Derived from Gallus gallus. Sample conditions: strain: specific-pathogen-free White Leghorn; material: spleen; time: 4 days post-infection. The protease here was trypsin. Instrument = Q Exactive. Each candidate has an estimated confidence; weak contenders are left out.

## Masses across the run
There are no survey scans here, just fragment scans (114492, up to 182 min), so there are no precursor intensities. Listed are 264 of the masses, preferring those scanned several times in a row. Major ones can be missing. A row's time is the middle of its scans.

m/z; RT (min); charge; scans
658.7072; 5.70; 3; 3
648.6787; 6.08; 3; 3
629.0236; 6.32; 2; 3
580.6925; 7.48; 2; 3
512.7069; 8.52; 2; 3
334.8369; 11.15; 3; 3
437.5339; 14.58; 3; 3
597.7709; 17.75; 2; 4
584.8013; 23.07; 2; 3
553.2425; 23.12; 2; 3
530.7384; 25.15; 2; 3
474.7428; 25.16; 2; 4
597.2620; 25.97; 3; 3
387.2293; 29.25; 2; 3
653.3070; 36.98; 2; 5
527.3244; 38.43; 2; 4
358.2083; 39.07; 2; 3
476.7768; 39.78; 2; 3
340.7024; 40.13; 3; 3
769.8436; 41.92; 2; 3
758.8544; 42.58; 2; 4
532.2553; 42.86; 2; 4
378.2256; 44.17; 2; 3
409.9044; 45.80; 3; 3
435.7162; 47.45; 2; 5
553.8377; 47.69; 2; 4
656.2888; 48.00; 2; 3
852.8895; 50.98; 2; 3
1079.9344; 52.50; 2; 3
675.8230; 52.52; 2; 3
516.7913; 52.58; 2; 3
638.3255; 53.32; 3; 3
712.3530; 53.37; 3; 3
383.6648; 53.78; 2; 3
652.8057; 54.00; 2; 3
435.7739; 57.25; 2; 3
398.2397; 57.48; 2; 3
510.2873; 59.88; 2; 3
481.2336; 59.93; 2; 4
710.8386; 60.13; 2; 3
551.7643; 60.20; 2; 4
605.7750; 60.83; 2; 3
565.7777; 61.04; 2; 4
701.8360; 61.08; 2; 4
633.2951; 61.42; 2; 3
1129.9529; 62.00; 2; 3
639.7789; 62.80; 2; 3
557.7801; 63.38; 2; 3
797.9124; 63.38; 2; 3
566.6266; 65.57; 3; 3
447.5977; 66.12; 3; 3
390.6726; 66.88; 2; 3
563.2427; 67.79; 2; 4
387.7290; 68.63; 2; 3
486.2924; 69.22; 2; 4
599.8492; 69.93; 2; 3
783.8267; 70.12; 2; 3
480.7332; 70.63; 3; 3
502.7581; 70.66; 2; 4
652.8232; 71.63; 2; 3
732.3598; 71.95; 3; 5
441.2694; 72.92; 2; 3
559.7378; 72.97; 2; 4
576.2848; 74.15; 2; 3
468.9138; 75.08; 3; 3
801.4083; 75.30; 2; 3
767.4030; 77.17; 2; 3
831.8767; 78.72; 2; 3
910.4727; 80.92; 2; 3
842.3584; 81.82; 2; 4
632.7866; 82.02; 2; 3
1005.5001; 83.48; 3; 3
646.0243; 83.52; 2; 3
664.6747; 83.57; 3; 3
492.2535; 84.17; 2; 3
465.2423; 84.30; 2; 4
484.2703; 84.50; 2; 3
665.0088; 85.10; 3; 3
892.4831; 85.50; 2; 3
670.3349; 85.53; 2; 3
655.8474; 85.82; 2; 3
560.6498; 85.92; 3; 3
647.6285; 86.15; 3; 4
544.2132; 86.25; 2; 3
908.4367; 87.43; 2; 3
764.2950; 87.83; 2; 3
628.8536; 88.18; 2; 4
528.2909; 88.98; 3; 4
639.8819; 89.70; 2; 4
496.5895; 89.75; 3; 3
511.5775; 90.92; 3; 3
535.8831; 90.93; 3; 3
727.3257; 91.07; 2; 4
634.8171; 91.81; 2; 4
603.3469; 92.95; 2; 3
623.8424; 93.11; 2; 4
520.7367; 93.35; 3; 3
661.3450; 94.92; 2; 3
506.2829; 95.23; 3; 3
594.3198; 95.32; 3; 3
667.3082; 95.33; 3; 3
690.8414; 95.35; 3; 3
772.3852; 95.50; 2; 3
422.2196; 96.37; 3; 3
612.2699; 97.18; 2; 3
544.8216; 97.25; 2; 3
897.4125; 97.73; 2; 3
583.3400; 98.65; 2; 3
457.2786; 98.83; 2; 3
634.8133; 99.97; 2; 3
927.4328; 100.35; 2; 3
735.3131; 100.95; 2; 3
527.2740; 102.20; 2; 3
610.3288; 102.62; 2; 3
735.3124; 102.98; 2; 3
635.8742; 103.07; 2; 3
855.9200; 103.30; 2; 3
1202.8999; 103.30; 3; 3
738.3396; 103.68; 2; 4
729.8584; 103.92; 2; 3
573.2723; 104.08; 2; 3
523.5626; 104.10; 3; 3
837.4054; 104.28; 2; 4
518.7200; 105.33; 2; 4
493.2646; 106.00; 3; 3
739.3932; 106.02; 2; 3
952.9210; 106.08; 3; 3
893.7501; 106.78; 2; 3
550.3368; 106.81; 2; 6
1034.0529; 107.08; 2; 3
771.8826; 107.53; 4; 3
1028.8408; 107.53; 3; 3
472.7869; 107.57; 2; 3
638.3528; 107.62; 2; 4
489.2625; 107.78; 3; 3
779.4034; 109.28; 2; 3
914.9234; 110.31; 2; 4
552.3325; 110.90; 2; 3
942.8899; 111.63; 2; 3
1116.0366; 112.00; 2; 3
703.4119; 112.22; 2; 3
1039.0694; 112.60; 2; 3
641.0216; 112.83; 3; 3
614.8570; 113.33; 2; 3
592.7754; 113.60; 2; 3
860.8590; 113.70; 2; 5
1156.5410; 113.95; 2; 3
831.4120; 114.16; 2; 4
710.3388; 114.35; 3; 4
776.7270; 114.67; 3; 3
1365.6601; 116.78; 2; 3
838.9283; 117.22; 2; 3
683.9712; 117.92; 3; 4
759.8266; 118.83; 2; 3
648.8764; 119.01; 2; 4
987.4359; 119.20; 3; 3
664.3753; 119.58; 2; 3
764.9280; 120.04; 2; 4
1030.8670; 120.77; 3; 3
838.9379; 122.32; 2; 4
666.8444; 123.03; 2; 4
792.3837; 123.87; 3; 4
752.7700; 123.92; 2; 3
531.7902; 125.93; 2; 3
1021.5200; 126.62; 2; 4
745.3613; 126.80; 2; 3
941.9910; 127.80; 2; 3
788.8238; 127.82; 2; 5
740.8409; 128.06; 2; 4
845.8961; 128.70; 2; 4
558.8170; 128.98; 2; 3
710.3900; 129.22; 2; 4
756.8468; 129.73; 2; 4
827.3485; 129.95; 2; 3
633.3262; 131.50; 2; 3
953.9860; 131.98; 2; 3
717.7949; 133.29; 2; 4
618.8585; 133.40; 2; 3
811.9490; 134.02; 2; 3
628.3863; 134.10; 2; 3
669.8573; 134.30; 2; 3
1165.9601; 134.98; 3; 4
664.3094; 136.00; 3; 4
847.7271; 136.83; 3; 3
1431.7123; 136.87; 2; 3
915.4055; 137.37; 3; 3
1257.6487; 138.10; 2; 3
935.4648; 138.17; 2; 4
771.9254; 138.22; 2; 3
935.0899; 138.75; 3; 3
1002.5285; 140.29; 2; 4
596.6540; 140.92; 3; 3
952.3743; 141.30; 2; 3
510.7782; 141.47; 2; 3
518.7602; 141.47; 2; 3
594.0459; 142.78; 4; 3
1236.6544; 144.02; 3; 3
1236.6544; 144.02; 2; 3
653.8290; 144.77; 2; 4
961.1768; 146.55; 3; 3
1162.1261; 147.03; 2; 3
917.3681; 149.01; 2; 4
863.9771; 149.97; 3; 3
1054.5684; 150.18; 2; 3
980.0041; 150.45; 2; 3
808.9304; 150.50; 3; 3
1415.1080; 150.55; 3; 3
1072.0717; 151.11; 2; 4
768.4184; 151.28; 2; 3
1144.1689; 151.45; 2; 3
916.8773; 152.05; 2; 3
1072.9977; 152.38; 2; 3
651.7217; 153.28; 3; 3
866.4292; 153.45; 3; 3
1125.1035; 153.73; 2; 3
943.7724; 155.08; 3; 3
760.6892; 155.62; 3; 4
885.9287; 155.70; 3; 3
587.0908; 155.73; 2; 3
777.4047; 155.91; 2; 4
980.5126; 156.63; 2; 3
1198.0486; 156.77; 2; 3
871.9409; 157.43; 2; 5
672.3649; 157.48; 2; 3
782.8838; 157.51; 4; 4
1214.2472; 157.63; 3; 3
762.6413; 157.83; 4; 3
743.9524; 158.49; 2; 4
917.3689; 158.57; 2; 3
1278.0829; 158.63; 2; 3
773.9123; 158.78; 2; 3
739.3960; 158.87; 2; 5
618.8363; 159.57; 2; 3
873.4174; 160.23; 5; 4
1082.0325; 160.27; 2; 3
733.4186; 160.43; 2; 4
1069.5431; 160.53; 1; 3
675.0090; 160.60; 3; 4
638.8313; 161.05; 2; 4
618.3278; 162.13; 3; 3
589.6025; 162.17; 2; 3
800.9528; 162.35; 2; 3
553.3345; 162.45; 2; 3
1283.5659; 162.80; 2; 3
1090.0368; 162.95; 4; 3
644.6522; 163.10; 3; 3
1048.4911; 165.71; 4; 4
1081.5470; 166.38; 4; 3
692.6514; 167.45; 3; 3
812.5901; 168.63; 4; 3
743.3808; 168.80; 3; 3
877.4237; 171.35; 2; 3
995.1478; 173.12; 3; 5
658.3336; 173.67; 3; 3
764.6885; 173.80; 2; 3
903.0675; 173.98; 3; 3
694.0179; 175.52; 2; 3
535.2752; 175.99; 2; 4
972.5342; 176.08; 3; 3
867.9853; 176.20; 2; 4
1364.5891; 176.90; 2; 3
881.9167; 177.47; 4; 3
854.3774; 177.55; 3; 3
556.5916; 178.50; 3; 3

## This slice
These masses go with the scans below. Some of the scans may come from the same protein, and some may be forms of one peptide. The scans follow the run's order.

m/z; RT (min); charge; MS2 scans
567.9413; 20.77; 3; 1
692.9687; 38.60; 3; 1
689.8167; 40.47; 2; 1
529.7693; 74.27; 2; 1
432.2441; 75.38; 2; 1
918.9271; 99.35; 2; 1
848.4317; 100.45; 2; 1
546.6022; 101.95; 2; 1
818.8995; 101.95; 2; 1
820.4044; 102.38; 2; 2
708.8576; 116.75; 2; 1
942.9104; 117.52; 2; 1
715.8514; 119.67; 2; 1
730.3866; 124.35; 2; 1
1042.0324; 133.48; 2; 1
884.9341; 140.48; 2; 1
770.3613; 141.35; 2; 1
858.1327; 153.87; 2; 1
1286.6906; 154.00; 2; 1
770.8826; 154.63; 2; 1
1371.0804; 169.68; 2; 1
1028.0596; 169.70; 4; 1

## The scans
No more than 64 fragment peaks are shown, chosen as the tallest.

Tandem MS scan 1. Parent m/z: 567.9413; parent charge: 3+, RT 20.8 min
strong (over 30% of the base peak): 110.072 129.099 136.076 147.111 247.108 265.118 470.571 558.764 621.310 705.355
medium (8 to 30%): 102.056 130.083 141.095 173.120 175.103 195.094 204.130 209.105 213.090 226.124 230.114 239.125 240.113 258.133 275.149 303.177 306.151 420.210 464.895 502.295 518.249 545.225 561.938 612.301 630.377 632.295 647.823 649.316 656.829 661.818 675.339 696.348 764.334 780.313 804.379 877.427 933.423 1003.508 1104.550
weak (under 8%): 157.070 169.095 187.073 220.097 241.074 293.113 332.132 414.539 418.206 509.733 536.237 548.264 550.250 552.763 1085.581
Peak labels: 102.056 [a_1], 110.072 [H immonium], 136.076 [Y immonium], 147.111 [y_1], 209.105 [internal-AH], 265.118 [a_2], 293.113 [b_2], 470.571 [y_12(3+)], 502.295 [y_4], 561.938 [parent-H2O(3+)], 612.301 [y_10-H2O(2+)], 621.310 [y_10(2+)], 647.823 [y_11-H2O(2+)], 656.829 [y_11(2+)], 696.348 [y_12-H2O(2+)], 705.355 [y_12(2+)], 1003.508 [y_8], 1104.550 [y_9]
First choice: EYPAHTEEDKQVQK - high, 99%

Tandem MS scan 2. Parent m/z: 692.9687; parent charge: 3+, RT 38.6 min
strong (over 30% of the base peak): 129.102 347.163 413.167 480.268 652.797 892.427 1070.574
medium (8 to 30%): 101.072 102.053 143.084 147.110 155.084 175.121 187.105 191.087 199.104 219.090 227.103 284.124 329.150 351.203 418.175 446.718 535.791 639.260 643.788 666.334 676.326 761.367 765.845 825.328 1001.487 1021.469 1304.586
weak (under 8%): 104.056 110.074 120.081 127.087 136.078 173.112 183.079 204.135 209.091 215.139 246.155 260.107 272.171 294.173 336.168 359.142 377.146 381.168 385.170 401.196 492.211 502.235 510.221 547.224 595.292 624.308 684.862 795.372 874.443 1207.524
Peak labels: no assignments
First choice: unassigned

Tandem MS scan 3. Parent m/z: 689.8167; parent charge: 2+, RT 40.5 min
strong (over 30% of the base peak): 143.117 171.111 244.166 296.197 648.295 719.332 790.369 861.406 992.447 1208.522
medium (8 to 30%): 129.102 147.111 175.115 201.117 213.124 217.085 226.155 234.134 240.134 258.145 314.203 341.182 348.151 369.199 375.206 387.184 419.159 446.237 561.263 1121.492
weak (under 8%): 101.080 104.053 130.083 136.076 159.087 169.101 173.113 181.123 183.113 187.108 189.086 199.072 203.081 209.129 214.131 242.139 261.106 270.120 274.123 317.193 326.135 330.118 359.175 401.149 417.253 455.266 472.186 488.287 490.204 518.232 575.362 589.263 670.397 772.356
Peak labels: 104.053 [M immonium], 143.117 [a_2], 171.111 [b_2], 187.108 [internal-VS], 240.134 [b_3-H2O], 258.145 [b_3], 274.123 [internal-MAA], 317.193 [y_3], 387.184 [b_4], 419.159 [internal-SEMA], 446.237 [y_4], 518.232 [b_5], 561.263 [y_5], 589.263 [b_6], 648.295 [y_6], 719.332 [y_7], 772.356 [y_8-H2O], 790.369 [y_8], 861.406 [y_9], 992.447 [y_10], 1121.492 [y_11], 1208.522 [y_12]
First choice: AVSEMAAASDEAAR - high, 99%

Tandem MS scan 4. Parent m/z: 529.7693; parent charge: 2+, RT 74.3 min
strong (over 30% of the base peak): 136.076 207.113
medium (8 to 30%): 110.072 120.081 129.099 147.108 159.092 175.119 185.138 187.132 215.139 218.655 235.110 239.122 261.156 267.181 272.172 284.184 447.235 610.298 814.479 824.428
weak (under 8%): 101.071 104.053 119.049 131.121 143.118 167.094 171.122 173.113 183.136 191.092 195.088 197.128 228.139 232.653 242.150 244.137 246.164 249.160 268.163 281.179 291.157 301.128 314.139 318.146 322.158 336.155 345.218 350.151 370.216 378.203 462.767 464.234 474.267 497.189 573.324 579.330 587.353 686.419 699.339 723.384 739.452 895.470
Peak labels: 136.076 [Y immonium], 159.092 [W immonium], 197.128 [internal-TL-H2O], 207.113 [a_2], 215.139 [internal-TL], 235.110 [b_2], 261.156 [y_2], 301.128 [internal-WN], 318.146 [b_3-H2O], 336.155 [b_3], 350.151 [internal-YW], 378.203 [internal-TLY], 447.235 [y_3], 610.298 [y_4], 723.384 [y_5], 824.428 [y_6], 895.470 [y_7]
First choice: YATLYWNK - high, 99%

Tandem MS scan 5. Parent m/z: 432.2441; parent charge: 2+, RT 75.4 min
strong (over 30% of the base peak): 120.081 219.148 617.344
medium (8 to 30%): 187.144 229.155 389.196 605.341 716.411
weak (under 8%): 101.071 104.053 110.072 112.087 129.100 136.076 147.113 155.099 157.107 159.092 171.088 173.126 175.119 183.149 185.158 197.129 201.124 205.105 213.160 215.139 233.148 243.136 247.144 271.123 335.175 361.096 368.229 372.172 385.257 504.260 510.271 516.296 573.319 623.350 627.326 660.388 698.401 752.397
Peak labels: 104.053 [M immonium], 112.087 [R-NH3 immonium], 120.081 [F immonium], 201.124 [internal-VT], 219.148 [a_2], 229.155 [y_2], 247.144 [b_2], 368.229 [y_3-NH3], 385.257 [y_3], 389.196 [internal-TMR], 516.296 [y_4], 617.344 [y_5], 698.401 [y_6-H2O], 716.411 [y_6]
First choice: FVTMRPI - high, 99%

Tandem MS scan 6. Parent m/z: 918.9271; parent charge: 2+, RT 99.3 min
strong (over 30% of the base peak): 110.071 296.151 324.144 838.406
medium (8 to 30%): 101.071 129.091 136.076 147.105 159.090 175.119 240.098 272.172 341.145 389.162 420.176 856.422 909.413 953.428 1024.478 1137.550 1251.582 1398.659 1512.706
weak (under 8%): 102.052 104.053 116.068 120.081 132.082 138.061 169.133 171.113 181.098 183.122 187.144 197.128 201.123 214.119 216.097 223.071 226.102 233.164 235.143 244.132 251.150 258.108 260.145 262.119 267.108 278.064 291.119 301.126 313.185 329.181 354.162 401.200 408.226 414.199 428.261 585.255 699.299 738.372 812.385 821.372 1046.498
Peak labels: 110.071 [H immonium], 120.081 [F immonium], 136.076 [Y immonium], 159.090 [W immonium], 175.119 [y_1], 216.097 [internal-TN], 262.119 [internal-NF], 296.151 [a_2], 301.126 [internal-WN], 324.144 [b_2], 414.199 [internal-NIAD], 420.176 [b_3-H2O], 585.255 [b_4], 699.299 [b_5], 812.385 [b_6], 821.372 [y_7-NH3], 838.406 [y_7], 909.413 [parent-H2O(2+)], 953.428 [y_8], 1024.478 [y_9], 1137.550 [y_10], 1251.582 [y_11], 1398.659 [y_12], 1512.706 [y_13]
First choice: HWNFNIADPYTSTNR via the M+1 peak - high, 99%

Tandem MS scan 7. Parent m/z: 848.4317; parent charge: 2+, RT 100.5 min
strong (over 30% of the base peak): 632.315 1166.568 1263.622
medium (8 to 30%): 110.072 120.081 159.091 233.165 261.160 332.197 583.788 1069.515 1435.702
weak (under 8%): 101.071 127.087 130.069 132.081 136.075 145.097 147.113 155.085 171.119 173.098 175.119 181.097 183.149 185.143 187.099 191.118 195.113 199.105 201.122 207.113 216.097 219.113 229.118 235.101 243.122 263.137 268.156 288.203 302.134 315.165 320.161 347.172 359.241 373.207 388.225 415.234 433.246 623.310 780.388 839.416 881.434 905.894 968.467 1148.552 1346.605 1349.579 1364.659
Peak labels: 120.081 [F immonium], 136.075 [Y immonium], 175.119 [y_1], 191.118 [internal-FA-CO], 195.113 [internal-PP], 219.113 [internal-FA], 233.165 [a_2], 261.160 [b_2], 288.203 [y_2], 320.161 [internal-FAT], 332.197 [b_3], 359.241 [y_3], 415.234 [b_4-H2O], 433.246 [b_4], 583.788 [y_10(2+)], 623.310 [y_11-H2O(2+)], 632.315 [y_11(2+)], 780.388 [y_6], 881.434 [y_7], 968.467 [y_8], 1069.515 [y_9], 1148.552 [y_10-H2O], 1166.568 [y_10], 1263.622 [y_11], 1364.659 [y_12], 1435.702 [y_13]
First choice: LFATPPTSTYEEALR - high, 99%

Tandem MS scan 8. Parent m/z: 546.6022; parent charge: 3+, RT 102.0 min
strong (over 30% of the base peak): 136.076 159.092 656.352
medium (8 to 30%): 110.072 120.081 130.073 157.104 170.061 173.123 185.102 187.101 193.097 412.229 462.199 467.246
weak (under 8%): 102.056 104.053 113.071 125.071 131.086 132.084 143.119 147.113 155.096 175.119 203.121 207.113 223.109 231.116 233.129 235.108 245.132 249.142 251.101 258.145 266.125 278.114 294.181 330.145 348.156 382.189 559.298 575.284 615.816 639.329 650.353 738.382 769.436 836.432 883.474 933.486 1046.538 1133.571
Peak labels: 110.072 [H immonium], 120.081 [F immonium], 136.076 [Y immonium], 147.113 [y_1], 159.092 [W immonium], 193.097 [a_2], 223.109 [internal-SY-CO], 251.101 [internal-SY], 258.145 [y_2-NH3], 266.125 [internal-HQ], 278.114 [internal-YN], 330.145 [internal-PSY-H2O], 348.156 [internal-PSY], 382.189 [internal-PFH], 412.229 [y_3], 462.199 [internal-PSYN], 559.298 [y_4], 575.284 [internal-PSYNI], 615.816 [y_10(2+)], 639.329 [y_5-NH3], 656.352 [y_5], 769.436 [y_6], 883.474 [y_7], 1046.538 [y_8], 1133.571 [y_9]
First choice: GYWPSYNIPFHQK via the M+1 peak - high, 99%

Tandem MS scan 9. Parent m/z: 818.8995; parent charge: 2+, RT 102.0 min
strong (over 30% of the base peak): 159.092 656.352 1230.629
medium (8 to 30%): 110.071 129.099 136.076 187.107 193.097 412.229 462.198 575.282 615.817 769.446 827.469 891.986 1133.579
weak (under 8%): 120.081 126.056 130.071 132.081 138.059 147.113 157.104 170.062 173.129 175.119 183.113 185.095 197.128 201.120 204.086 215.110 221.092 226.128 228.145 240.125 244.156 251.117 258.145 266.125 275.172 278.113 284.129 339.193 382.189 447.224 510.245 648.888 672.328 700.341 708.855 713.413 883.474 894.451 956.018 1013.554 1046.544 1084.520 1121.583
Peak labels: 110.071 [H immonium], 120.081 [F immonium], 136.076 [Y immonium], 147.113 [y_1], 159.092 [W immonium], 193.097 [a_2], 221.092 [b_2], 258.145 [y_2-NH3], 266.125 [internal-HQ], 275.172 [y_2], 278.113 [internal-YN], 382.189 [internal-PFH], 412.229 [y_3], 462.198 [internal-PSYN], 510.245 [internal-PFHQ], 575.282 [internal-PSYNI], 615.817 [y_10(2+)], 656.352 [y_5], 700.341 [y_11-NH3(2+)], 708.855 [y_11(2+)], 883.474 [y_7], 1046.544 [y_8], 1133.579 [y_9], 1230.629 [y_10]
First choice: GYWPSYNIPFHQK - high, 99%

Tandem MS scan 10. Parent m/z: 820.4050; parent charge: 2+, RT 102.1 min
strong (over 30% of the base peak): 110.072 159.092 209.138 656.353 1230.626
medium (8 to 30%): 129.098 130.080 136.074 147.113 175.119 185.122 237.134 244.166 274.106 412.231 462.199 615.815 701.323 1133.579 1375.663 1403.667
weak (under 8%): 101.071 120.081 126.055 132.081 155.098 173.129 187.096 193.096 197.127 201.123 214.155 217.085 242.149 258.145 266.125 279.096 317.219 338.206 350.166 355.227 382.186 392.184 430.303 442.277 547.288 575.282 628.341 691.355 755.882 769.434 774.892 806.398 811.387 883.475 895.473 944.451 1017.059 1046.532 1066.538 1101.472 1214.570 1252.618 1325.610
Peak labels: 101.071 [Q immonium], 110.072 [H immonium], 120.081 [F immonium], 136.074 [Y immonium], 147.113 [y_1], 159.092 [W immonium], 193.096 [a_2], 258.145 [y_2-NH3], 266.125 [internal-HQ], 382.186 [internal-PFH], 412.231 [y_3], 462.199 [internal-PSYN], 575.282 [internal-PSYNI], 615.815 [y_10(2+)], 656.353 [y_5], 769.434 [y_6], 883.475 [y_7], 1046.532 [y_8], 1133.579 [y_9], 1230.626 [y_10]
First choice: GYWPSYNIPFHQK via the M+3 peak - high, 99%

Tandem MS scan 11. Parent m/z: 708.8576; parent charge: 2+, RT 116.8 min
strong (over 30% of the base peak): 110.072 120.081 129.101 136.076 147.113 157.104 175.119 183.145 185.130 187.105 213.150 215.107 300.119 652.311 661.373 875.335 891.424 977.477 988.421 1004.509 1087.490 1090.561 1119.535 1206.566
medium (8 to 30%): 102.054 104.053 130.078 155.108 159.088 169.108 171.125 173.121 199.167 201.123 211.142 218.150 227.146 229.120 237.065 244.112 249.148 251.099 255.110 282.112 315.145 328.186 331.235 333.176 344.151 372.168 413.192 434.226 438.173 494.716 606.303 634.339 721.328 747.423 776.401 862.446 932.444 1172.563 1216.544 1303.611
Peak labels: 102.054 [E immonium], 104.053 [M immonium], 175.119 [y_1], 211.142 [b_2], 300.119 [internal-PSD], 652.311 [y_11(2+)], 661.373 [y_5], 776.401 [y_6], 891.424 [y_7], 1004.509 [y_8], 1119.535 [y_9], 1206.566 [y_10], 1303.611 [y_11]
First choice: LPSDLDDMLIER - high, 99%

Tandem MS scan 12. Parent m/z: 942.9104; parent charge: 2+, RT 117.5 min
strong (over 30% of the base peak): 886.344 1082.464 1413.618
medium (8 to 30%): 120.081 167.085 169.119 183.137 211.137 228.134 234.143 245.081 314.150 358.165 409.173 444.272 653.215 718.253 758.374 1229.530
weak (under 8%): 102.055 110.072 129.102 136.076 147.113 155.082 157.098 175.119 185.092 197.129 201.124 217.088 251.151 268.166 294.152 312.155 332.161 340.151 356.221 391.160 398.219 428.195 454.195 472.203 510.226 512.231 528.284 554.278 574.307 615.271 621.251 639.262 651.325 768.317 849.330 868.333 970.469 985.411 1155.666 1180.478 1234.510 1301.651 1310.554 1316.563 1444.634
Peak labels: 102.055 [a_1], 120.081 [F immonium], 129.102 [y_1-H2O], 136.076 [Y immonium], 147.113 [y_1], 157.098 [internal-PS-CO], 185.092 [internal-PS], 197.129 [internal-PV], 228.134 [internal-LN], 234.143 [y_2], 268.166 [internal-VPA], 314.150 [internal-PSF-H2O], 332.161 [internal-PSF], 340.151 [b_3-H2O], 358.165 [b_3], 454.195 [b_4-H2O], 472.203 [b_4], 512.231 [y_4], 528.284 [internal-PSFPV], 615.271 [y_11(2+)], 639.262 [b_6-NH3], 718.253 [y_6], 868.333 [y_8-H2O], 886.344 [y_8], 985.411 [y_9], 1082.464 [y_10], 1229.530 [y_11], 1316.563 [y_12], 1413.618 [y_13]
First choice: EDLNPSFPVPAGC[Methylthio]YDSK - high, 99%

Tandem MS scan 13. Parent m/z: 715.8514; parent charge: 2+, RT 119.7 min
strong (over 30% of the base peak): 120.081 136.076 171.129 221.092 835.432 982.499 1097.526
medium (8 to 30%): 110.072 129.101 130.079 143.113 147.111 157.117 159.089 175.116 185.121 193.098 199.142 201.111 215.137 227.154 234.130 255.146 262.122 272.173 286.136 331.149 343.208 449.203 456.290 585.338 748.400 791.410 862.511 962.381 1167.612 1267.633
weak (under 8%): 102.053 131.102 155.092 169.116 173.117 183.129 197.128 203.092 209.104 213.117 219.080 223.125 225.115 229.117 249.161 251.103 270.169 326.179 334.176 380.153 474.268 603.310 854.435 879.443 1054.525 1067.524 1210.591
Peak labels: 120.081 [F immonium], 136.076 [Y immonium], 193.098 [a_2], 221.092 [b_2], 229.117 [internal-LD], 251.103 [internal-SY], 255.146 [y_2-NH3], 272.173 [y_2], 326.179 [y_3-NH3], 334.176 [b_3], 343.208 [y_3], 449.203 [b_4], 456.290 [y_4], 585.338 [y_5], 748.400 [y_6], 835.432 [y_7], 982.499 [y_8], 1097.526 [y_9], 1267.633 [y_11]
First choice: YGLDFSYELAPR - high, 99%

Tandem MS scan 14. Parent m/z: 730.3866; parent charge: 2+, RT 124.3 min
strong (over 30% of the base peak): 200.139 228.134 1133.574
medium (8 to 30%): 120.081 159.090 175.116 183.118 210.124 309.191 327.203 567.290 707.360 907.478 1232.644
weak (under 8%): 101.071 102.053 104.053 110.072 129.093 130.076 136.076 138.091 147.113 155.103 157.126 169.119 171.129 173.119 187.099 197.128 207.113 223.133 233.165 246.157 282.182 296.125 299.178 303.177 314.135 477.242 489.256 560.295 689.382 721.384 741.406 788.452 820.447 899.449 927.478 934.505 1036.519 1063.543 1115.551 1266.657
Peak labels: 101.071 [a_1], 120.081 [F immonium], 159.090 [W immonium], 175.116 [y_1], 197.128 [internal-VP], 200.139 [a_2], 210.124 [b_2-H2O], 228.134 [b_2], 296.125 [internal-PES-H2O], 303.177 [y_2], 309.191 [b_3-H2O], 314.135 [internal-PES], 327.203 [b_3], 489.256 [y_3], 560.295 [y_4], 567.290 [y_9(2+)], 707.360 [y_5], 721.384 [parent-H2O(2+)], 820.447 [y_6], 907.478 [y_7], 1036.519 [y_8], 1115.551 [y_9-H2O], 1133.574 [y_9], 1232.644 [y_10]
First choice: QVVPESLFAWQR - high, 99%

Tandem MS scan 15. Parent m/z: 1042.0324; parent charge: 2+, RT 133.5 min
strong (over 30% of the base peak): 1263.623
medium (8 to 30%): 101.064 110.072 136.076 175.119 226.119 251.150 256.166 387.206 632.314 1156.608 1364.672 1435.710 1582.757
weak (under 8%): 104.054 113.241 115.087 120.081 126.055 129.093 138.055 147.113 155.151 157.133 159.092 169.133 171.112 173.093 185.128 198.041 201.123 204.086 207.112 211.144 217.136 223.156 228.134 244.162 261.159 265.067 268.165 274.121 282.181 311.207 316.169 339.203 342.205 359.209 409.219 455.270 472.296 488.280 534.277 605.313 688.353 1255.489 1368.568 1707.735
Peak labels: 104.054 [M immonium], 120.081 [F immonium], 136.076 [Y immonium], 157.133 [a_2], 173.093 [internal-AT], 175.119 [y_1], 185.128 [b_2], 256.166 [b_3], 261.159 [internal-LF], 274.121 [internal-AAM], 316.169 [internal-AML], 359.209 [a_4], 387.206 [b_4], 488.280 [y_4], 632.314 [y_11(2+)], 1263.623 [y_11], 1364.672 [y_12], 1435.710 [y_13], 1582.757 [y_14]
First choice: IAAMLFATPPTSTYEEALR via the M+1 peak - high, 99%

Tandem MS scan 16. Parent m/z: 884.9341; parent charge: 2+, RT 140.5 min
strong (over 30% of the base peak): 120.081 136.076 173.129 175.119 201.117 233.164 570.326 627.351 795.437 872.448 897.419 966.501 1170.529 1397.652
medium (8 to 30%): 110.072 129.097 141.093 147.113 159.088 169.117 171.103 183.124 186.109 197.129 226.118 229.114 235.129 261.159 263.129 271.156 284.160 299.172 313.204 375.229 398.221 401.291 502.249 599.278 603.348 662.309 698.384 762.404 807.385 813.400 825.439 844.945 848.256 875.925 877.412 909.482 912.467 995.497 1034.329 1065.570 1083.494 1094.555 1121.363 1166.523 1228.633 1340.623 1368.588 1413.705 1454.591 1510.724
Peak labels: no assignments
First choice: unassigned

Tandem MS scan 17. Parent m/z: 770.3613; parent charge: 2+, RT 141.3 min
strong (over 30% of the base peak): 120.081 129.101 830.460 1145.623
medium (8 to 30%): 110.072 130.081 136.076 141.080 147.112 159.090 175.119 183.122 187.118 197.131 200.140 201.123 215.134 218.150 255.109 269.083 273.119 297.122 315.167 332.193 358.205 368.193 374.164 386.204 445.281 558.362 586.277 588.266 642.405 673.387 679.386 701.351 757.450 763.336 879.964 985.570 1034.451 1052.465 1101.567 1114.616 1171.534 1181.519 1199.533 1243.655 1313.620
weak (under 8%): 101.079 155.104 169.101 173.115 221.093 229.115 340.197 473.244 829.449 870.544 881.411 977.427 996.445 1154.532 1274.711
Peak labels: 120.081 [F immonium], 175.119 [y_1], 870.544 [y_7], 985.570 [y_8], 1114.616 [y_9], 1243.655 [y_10]
First choice: FC[Methylthio]EEDIDQILLR - high, 99%

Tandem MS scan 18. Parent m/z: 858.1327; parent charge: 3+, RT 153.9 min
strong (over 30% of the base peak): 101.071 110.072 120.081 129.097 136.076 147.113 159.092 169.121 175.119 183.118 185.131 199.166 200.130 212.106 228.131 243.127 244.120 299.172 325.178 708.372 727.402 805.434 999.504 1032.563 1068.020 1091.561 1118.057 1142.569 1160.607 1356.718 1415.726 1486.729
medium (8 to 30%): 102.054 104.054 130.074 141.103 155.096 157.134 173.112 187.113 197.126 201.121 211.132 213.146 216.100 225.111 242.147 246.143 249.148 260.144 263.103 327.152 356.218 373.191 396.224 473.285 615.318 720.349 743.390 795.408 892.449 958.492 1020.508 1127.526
Peak labels: 101.071 [Q immonium], 120.081 [F immonium], 157.134 [a_2], 159.092 [W immonium], 175.119 [y_1], 185.131 [b_2], 299.172 [internal-AIN], 708.372 [y_5], 727.402 [y_13(2+)], 805.434 [y_6], 1032.563 [y_9], 1160.607 [y_10], 1356.718 [y_12]
First choice: LASAFTATAINGPPVQGGLPVFTWR via the M+1 peak - medium, 80% / LASAFTATAIN[Deamidated]GPPVQGGLPVFTWR - very low, 5%
The 1 Da shift has two readings: isotope or deamidation.

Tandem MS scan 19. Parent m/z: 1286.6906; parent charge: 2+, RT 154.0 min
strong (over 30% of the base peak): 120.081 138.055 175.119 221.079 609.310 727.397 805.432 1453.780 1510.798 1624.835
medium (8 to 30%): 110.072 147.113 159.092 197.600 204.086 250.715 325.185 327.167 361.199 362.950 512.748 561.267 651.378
Peak labels: 120.081 [F immonium], 159.092 [W immonium], 175.119 [y_1], 325.185 [b_4-H2O], 361.199 [y_2], 609.310 [y_4], 727.397 [y_13(2+)], 805.432 [y_6], 1453.780 [y_13], 1510.798 [y_14], 1624.835 [y_15]
First choice: LASAFTATAINGPPVQGGLPVFTWR via the M+1 peak - fairly high, 90%

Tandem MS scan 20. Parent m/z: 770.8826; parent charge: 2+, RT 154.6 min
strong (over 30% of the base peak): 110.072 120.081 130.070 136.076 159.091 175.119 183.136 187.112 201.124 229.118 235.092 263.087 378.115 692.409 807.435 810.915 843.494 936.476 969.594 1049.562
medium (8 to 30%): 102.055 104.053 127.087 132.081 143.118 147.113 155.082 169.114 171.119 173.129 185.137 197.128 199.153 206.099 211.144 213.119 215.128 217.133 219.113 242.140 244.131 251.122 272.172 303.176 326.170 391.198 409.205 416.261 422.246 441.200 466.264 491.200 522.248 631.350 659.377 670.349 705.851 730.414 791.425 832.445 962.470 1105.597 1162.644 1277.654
Peak labels: 102.055 [E immonium], 136.076 [Y immonium], 175.119 [y_1], 235.092 [a_2], 263.087 [b_2], 303.176 [y_2], 378.115 [b_3], 416.261 [y_3], 491.200 [b_4], 692.409 [y_5], 807.435 [y_6], 936.476 [y_7], 1049.562 [y_8], 1162.644 [y_9]
First choice: C[Methylthio]LDILEDYLIQR via the M+1 peak - high, 99%

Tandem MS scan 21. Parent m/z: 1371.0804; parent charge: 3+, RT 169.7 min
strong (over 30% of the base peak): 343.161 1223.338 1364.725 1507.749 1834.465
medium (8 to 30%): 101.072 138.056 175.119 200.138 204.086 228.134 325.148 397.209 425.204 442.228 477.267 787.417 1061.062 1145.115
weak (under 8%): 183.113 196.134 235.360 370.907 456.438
Peak labels: 101.072 [a_1], 200.138 [a_2], 228.134 [b_2], 325.148 [b_3-H2O], 343.161 [b_3], 425.204 [b_4-NH3], 442.228 [b_4], 477.267 [y_5], 1364.725 [parent-NH3(3+)], 1507.749 [y_15]
First choice: QVDVPTLTGSFGILASHVPTLQVLKPGVVTVYAEDGTATK via the M+2 peak - low, 60%

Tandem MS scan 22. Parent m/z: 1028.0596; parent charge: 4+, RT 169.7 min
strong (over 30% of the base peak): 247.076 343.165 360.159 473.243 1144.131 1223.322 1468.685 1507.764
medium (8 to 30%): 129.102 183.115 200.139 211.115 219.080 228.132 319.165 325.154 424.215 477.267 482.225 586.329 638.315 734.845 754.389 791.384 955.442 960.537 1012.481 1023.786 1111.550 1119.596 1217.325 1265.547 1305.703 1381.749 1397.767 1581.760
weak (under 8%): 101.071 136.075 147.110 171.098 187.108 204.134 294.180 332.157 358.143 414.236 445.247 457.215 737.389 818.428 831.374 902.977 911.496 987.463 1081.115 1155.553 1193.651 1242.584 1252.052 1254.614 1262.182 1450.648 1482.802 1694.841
Peak labels: 101.071 [a_1], 129.102 [y_1-H2O], 136.075 [Y immonium], 147.110 [y_1], 200.139 [a_2], 228.132 [b_2], 325.154 [b_3-H2O], 343.165 [b_3], 424.215 [b_4-H2O], 477.267 [y_5], 754.389 [y_15(2+)], 818.428 [y_16(2+)], 902.977 [b_18-H2O(2+)], 911.496 [b_9], 955.442 [y_9], 1023.786 [parent-NH3(4+)], 1119.596 [y_33(3+)], 1144.131 [y_22(2+)], 1155.553 [y_11], 1193.651 [y_23(2+)], 1223.322 [y_36(3+)], 1254.614 [y_12], 1262.182 [y_24(2+)], 1305.703 [y_25(2+)], 1397.767 [y_27(2+)], 1482.802 [y_29(2+)], 1507.764 [y_15]
First choice: QVDVPTLTGSFGILASHVPTLQVLKPGVVTVYAEDGTATK - fairly high, 90%

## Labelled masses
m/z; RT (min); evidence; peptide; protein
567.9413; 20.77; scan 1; EYPAHTEEDKQVQK; RMDN1
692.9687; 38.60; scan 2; unknown; -
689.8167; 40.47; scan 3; AVSEMAAASDEAAR; ATP5D
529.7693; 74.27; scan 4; YATLYWNK; PLBD1
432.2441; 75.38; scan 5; FVTMRPI; PLBD1
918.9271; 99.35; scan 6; HWNFNIADPYTSTNR via the M+1 peak; PLBD1
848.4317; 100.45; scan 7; LFATPPTSTYEEALR; RMDN1
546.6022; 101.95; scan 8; GYWPSYNIPFHQK via the M+1 peak; PLBD1
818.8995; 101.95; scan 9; GYWPSYNIPFHQK; PLBD1
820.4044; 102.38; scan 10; GYWPSYNIPFHQK via the M+3 peak; PLBD1
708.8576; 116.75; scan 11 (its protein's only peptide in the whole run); LPSDLDDMLIER; FOXO1 (rests on one peptide)
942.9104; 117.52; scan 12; EDLNPSFPVPAGC[Methylthio]YDSK; PLBD1
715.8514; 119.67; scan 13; YGLDFSYELAPR; PLBD1
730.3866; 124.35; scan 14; QVVPESLFAWQR; PLBD1
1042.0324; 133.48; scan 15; IAAMLFATPPTSTYEEALR via the M+1 peak; RMDN1
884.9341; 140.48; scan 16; unknown; -
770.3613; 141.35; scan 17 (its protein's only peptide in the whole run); FC[Methylthio]EEDIDQILLR; CHD7 (rests on one peptide)
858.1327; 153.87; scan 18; LASAFTATAINGPPVQGGLPVFTWR via the M+1 peak (uncertain); PLBD1
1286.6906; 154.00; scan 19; LASAFTATAINGPPVQGGLPVFTWR via the M+1 peak; PLBD1
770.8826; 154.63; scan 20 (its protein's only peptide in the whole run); C[Methylthio]LDILEDYLIQR via the M+1 peak; CHD7 (rests on one peptide)
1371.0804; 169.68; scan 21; QVDVPTLTGSFGILASHVPTLQVLKPGVVTVYAEDGTATK via the M+2 peak (uncertain); ATP5D, if the peptide is right
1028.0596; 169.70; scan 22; QVDVPTLTGSFGILASHVPTLQVLKPGVVTVYAEDGTATK; ATP5D

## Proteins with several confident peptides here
- Scans 1, 7 and 15: 3 peptides of Regulator of microtubule dynamics protein 1 (RMDN1, A0A8V0YK88). These scans cover residues 225-243 and 285-298 of its 307 residues.
- Scans 3 and 22: 2 peptides of ATP synthase F(1) complex subunit delta, mitochondrial (ATP5D, A0A1D5NW93). These scans cover residues 50-89 and 130-143 of its 161 residues. Scan 21 may belong here too.
- Scans 4, 5, 6, 8, 9, 10, 12, 13, 14, 18 and 19: 8 peptides of Phospholipase B-like (PLBD1, A0A8V0Y3T8). These scans cover residues 30-37, 256-270, 310-321, 392-404, 418-429, 518-534, 540-564 and 582-588 of its 589 residues.
- Scans 17 and 20: 2 peptides of Chromodomain-helicase-DNA-binding protein 7 (CHD7, Q06A37). These scans cover residues 1319-1330 and 1483-1494 of its 3011 residues.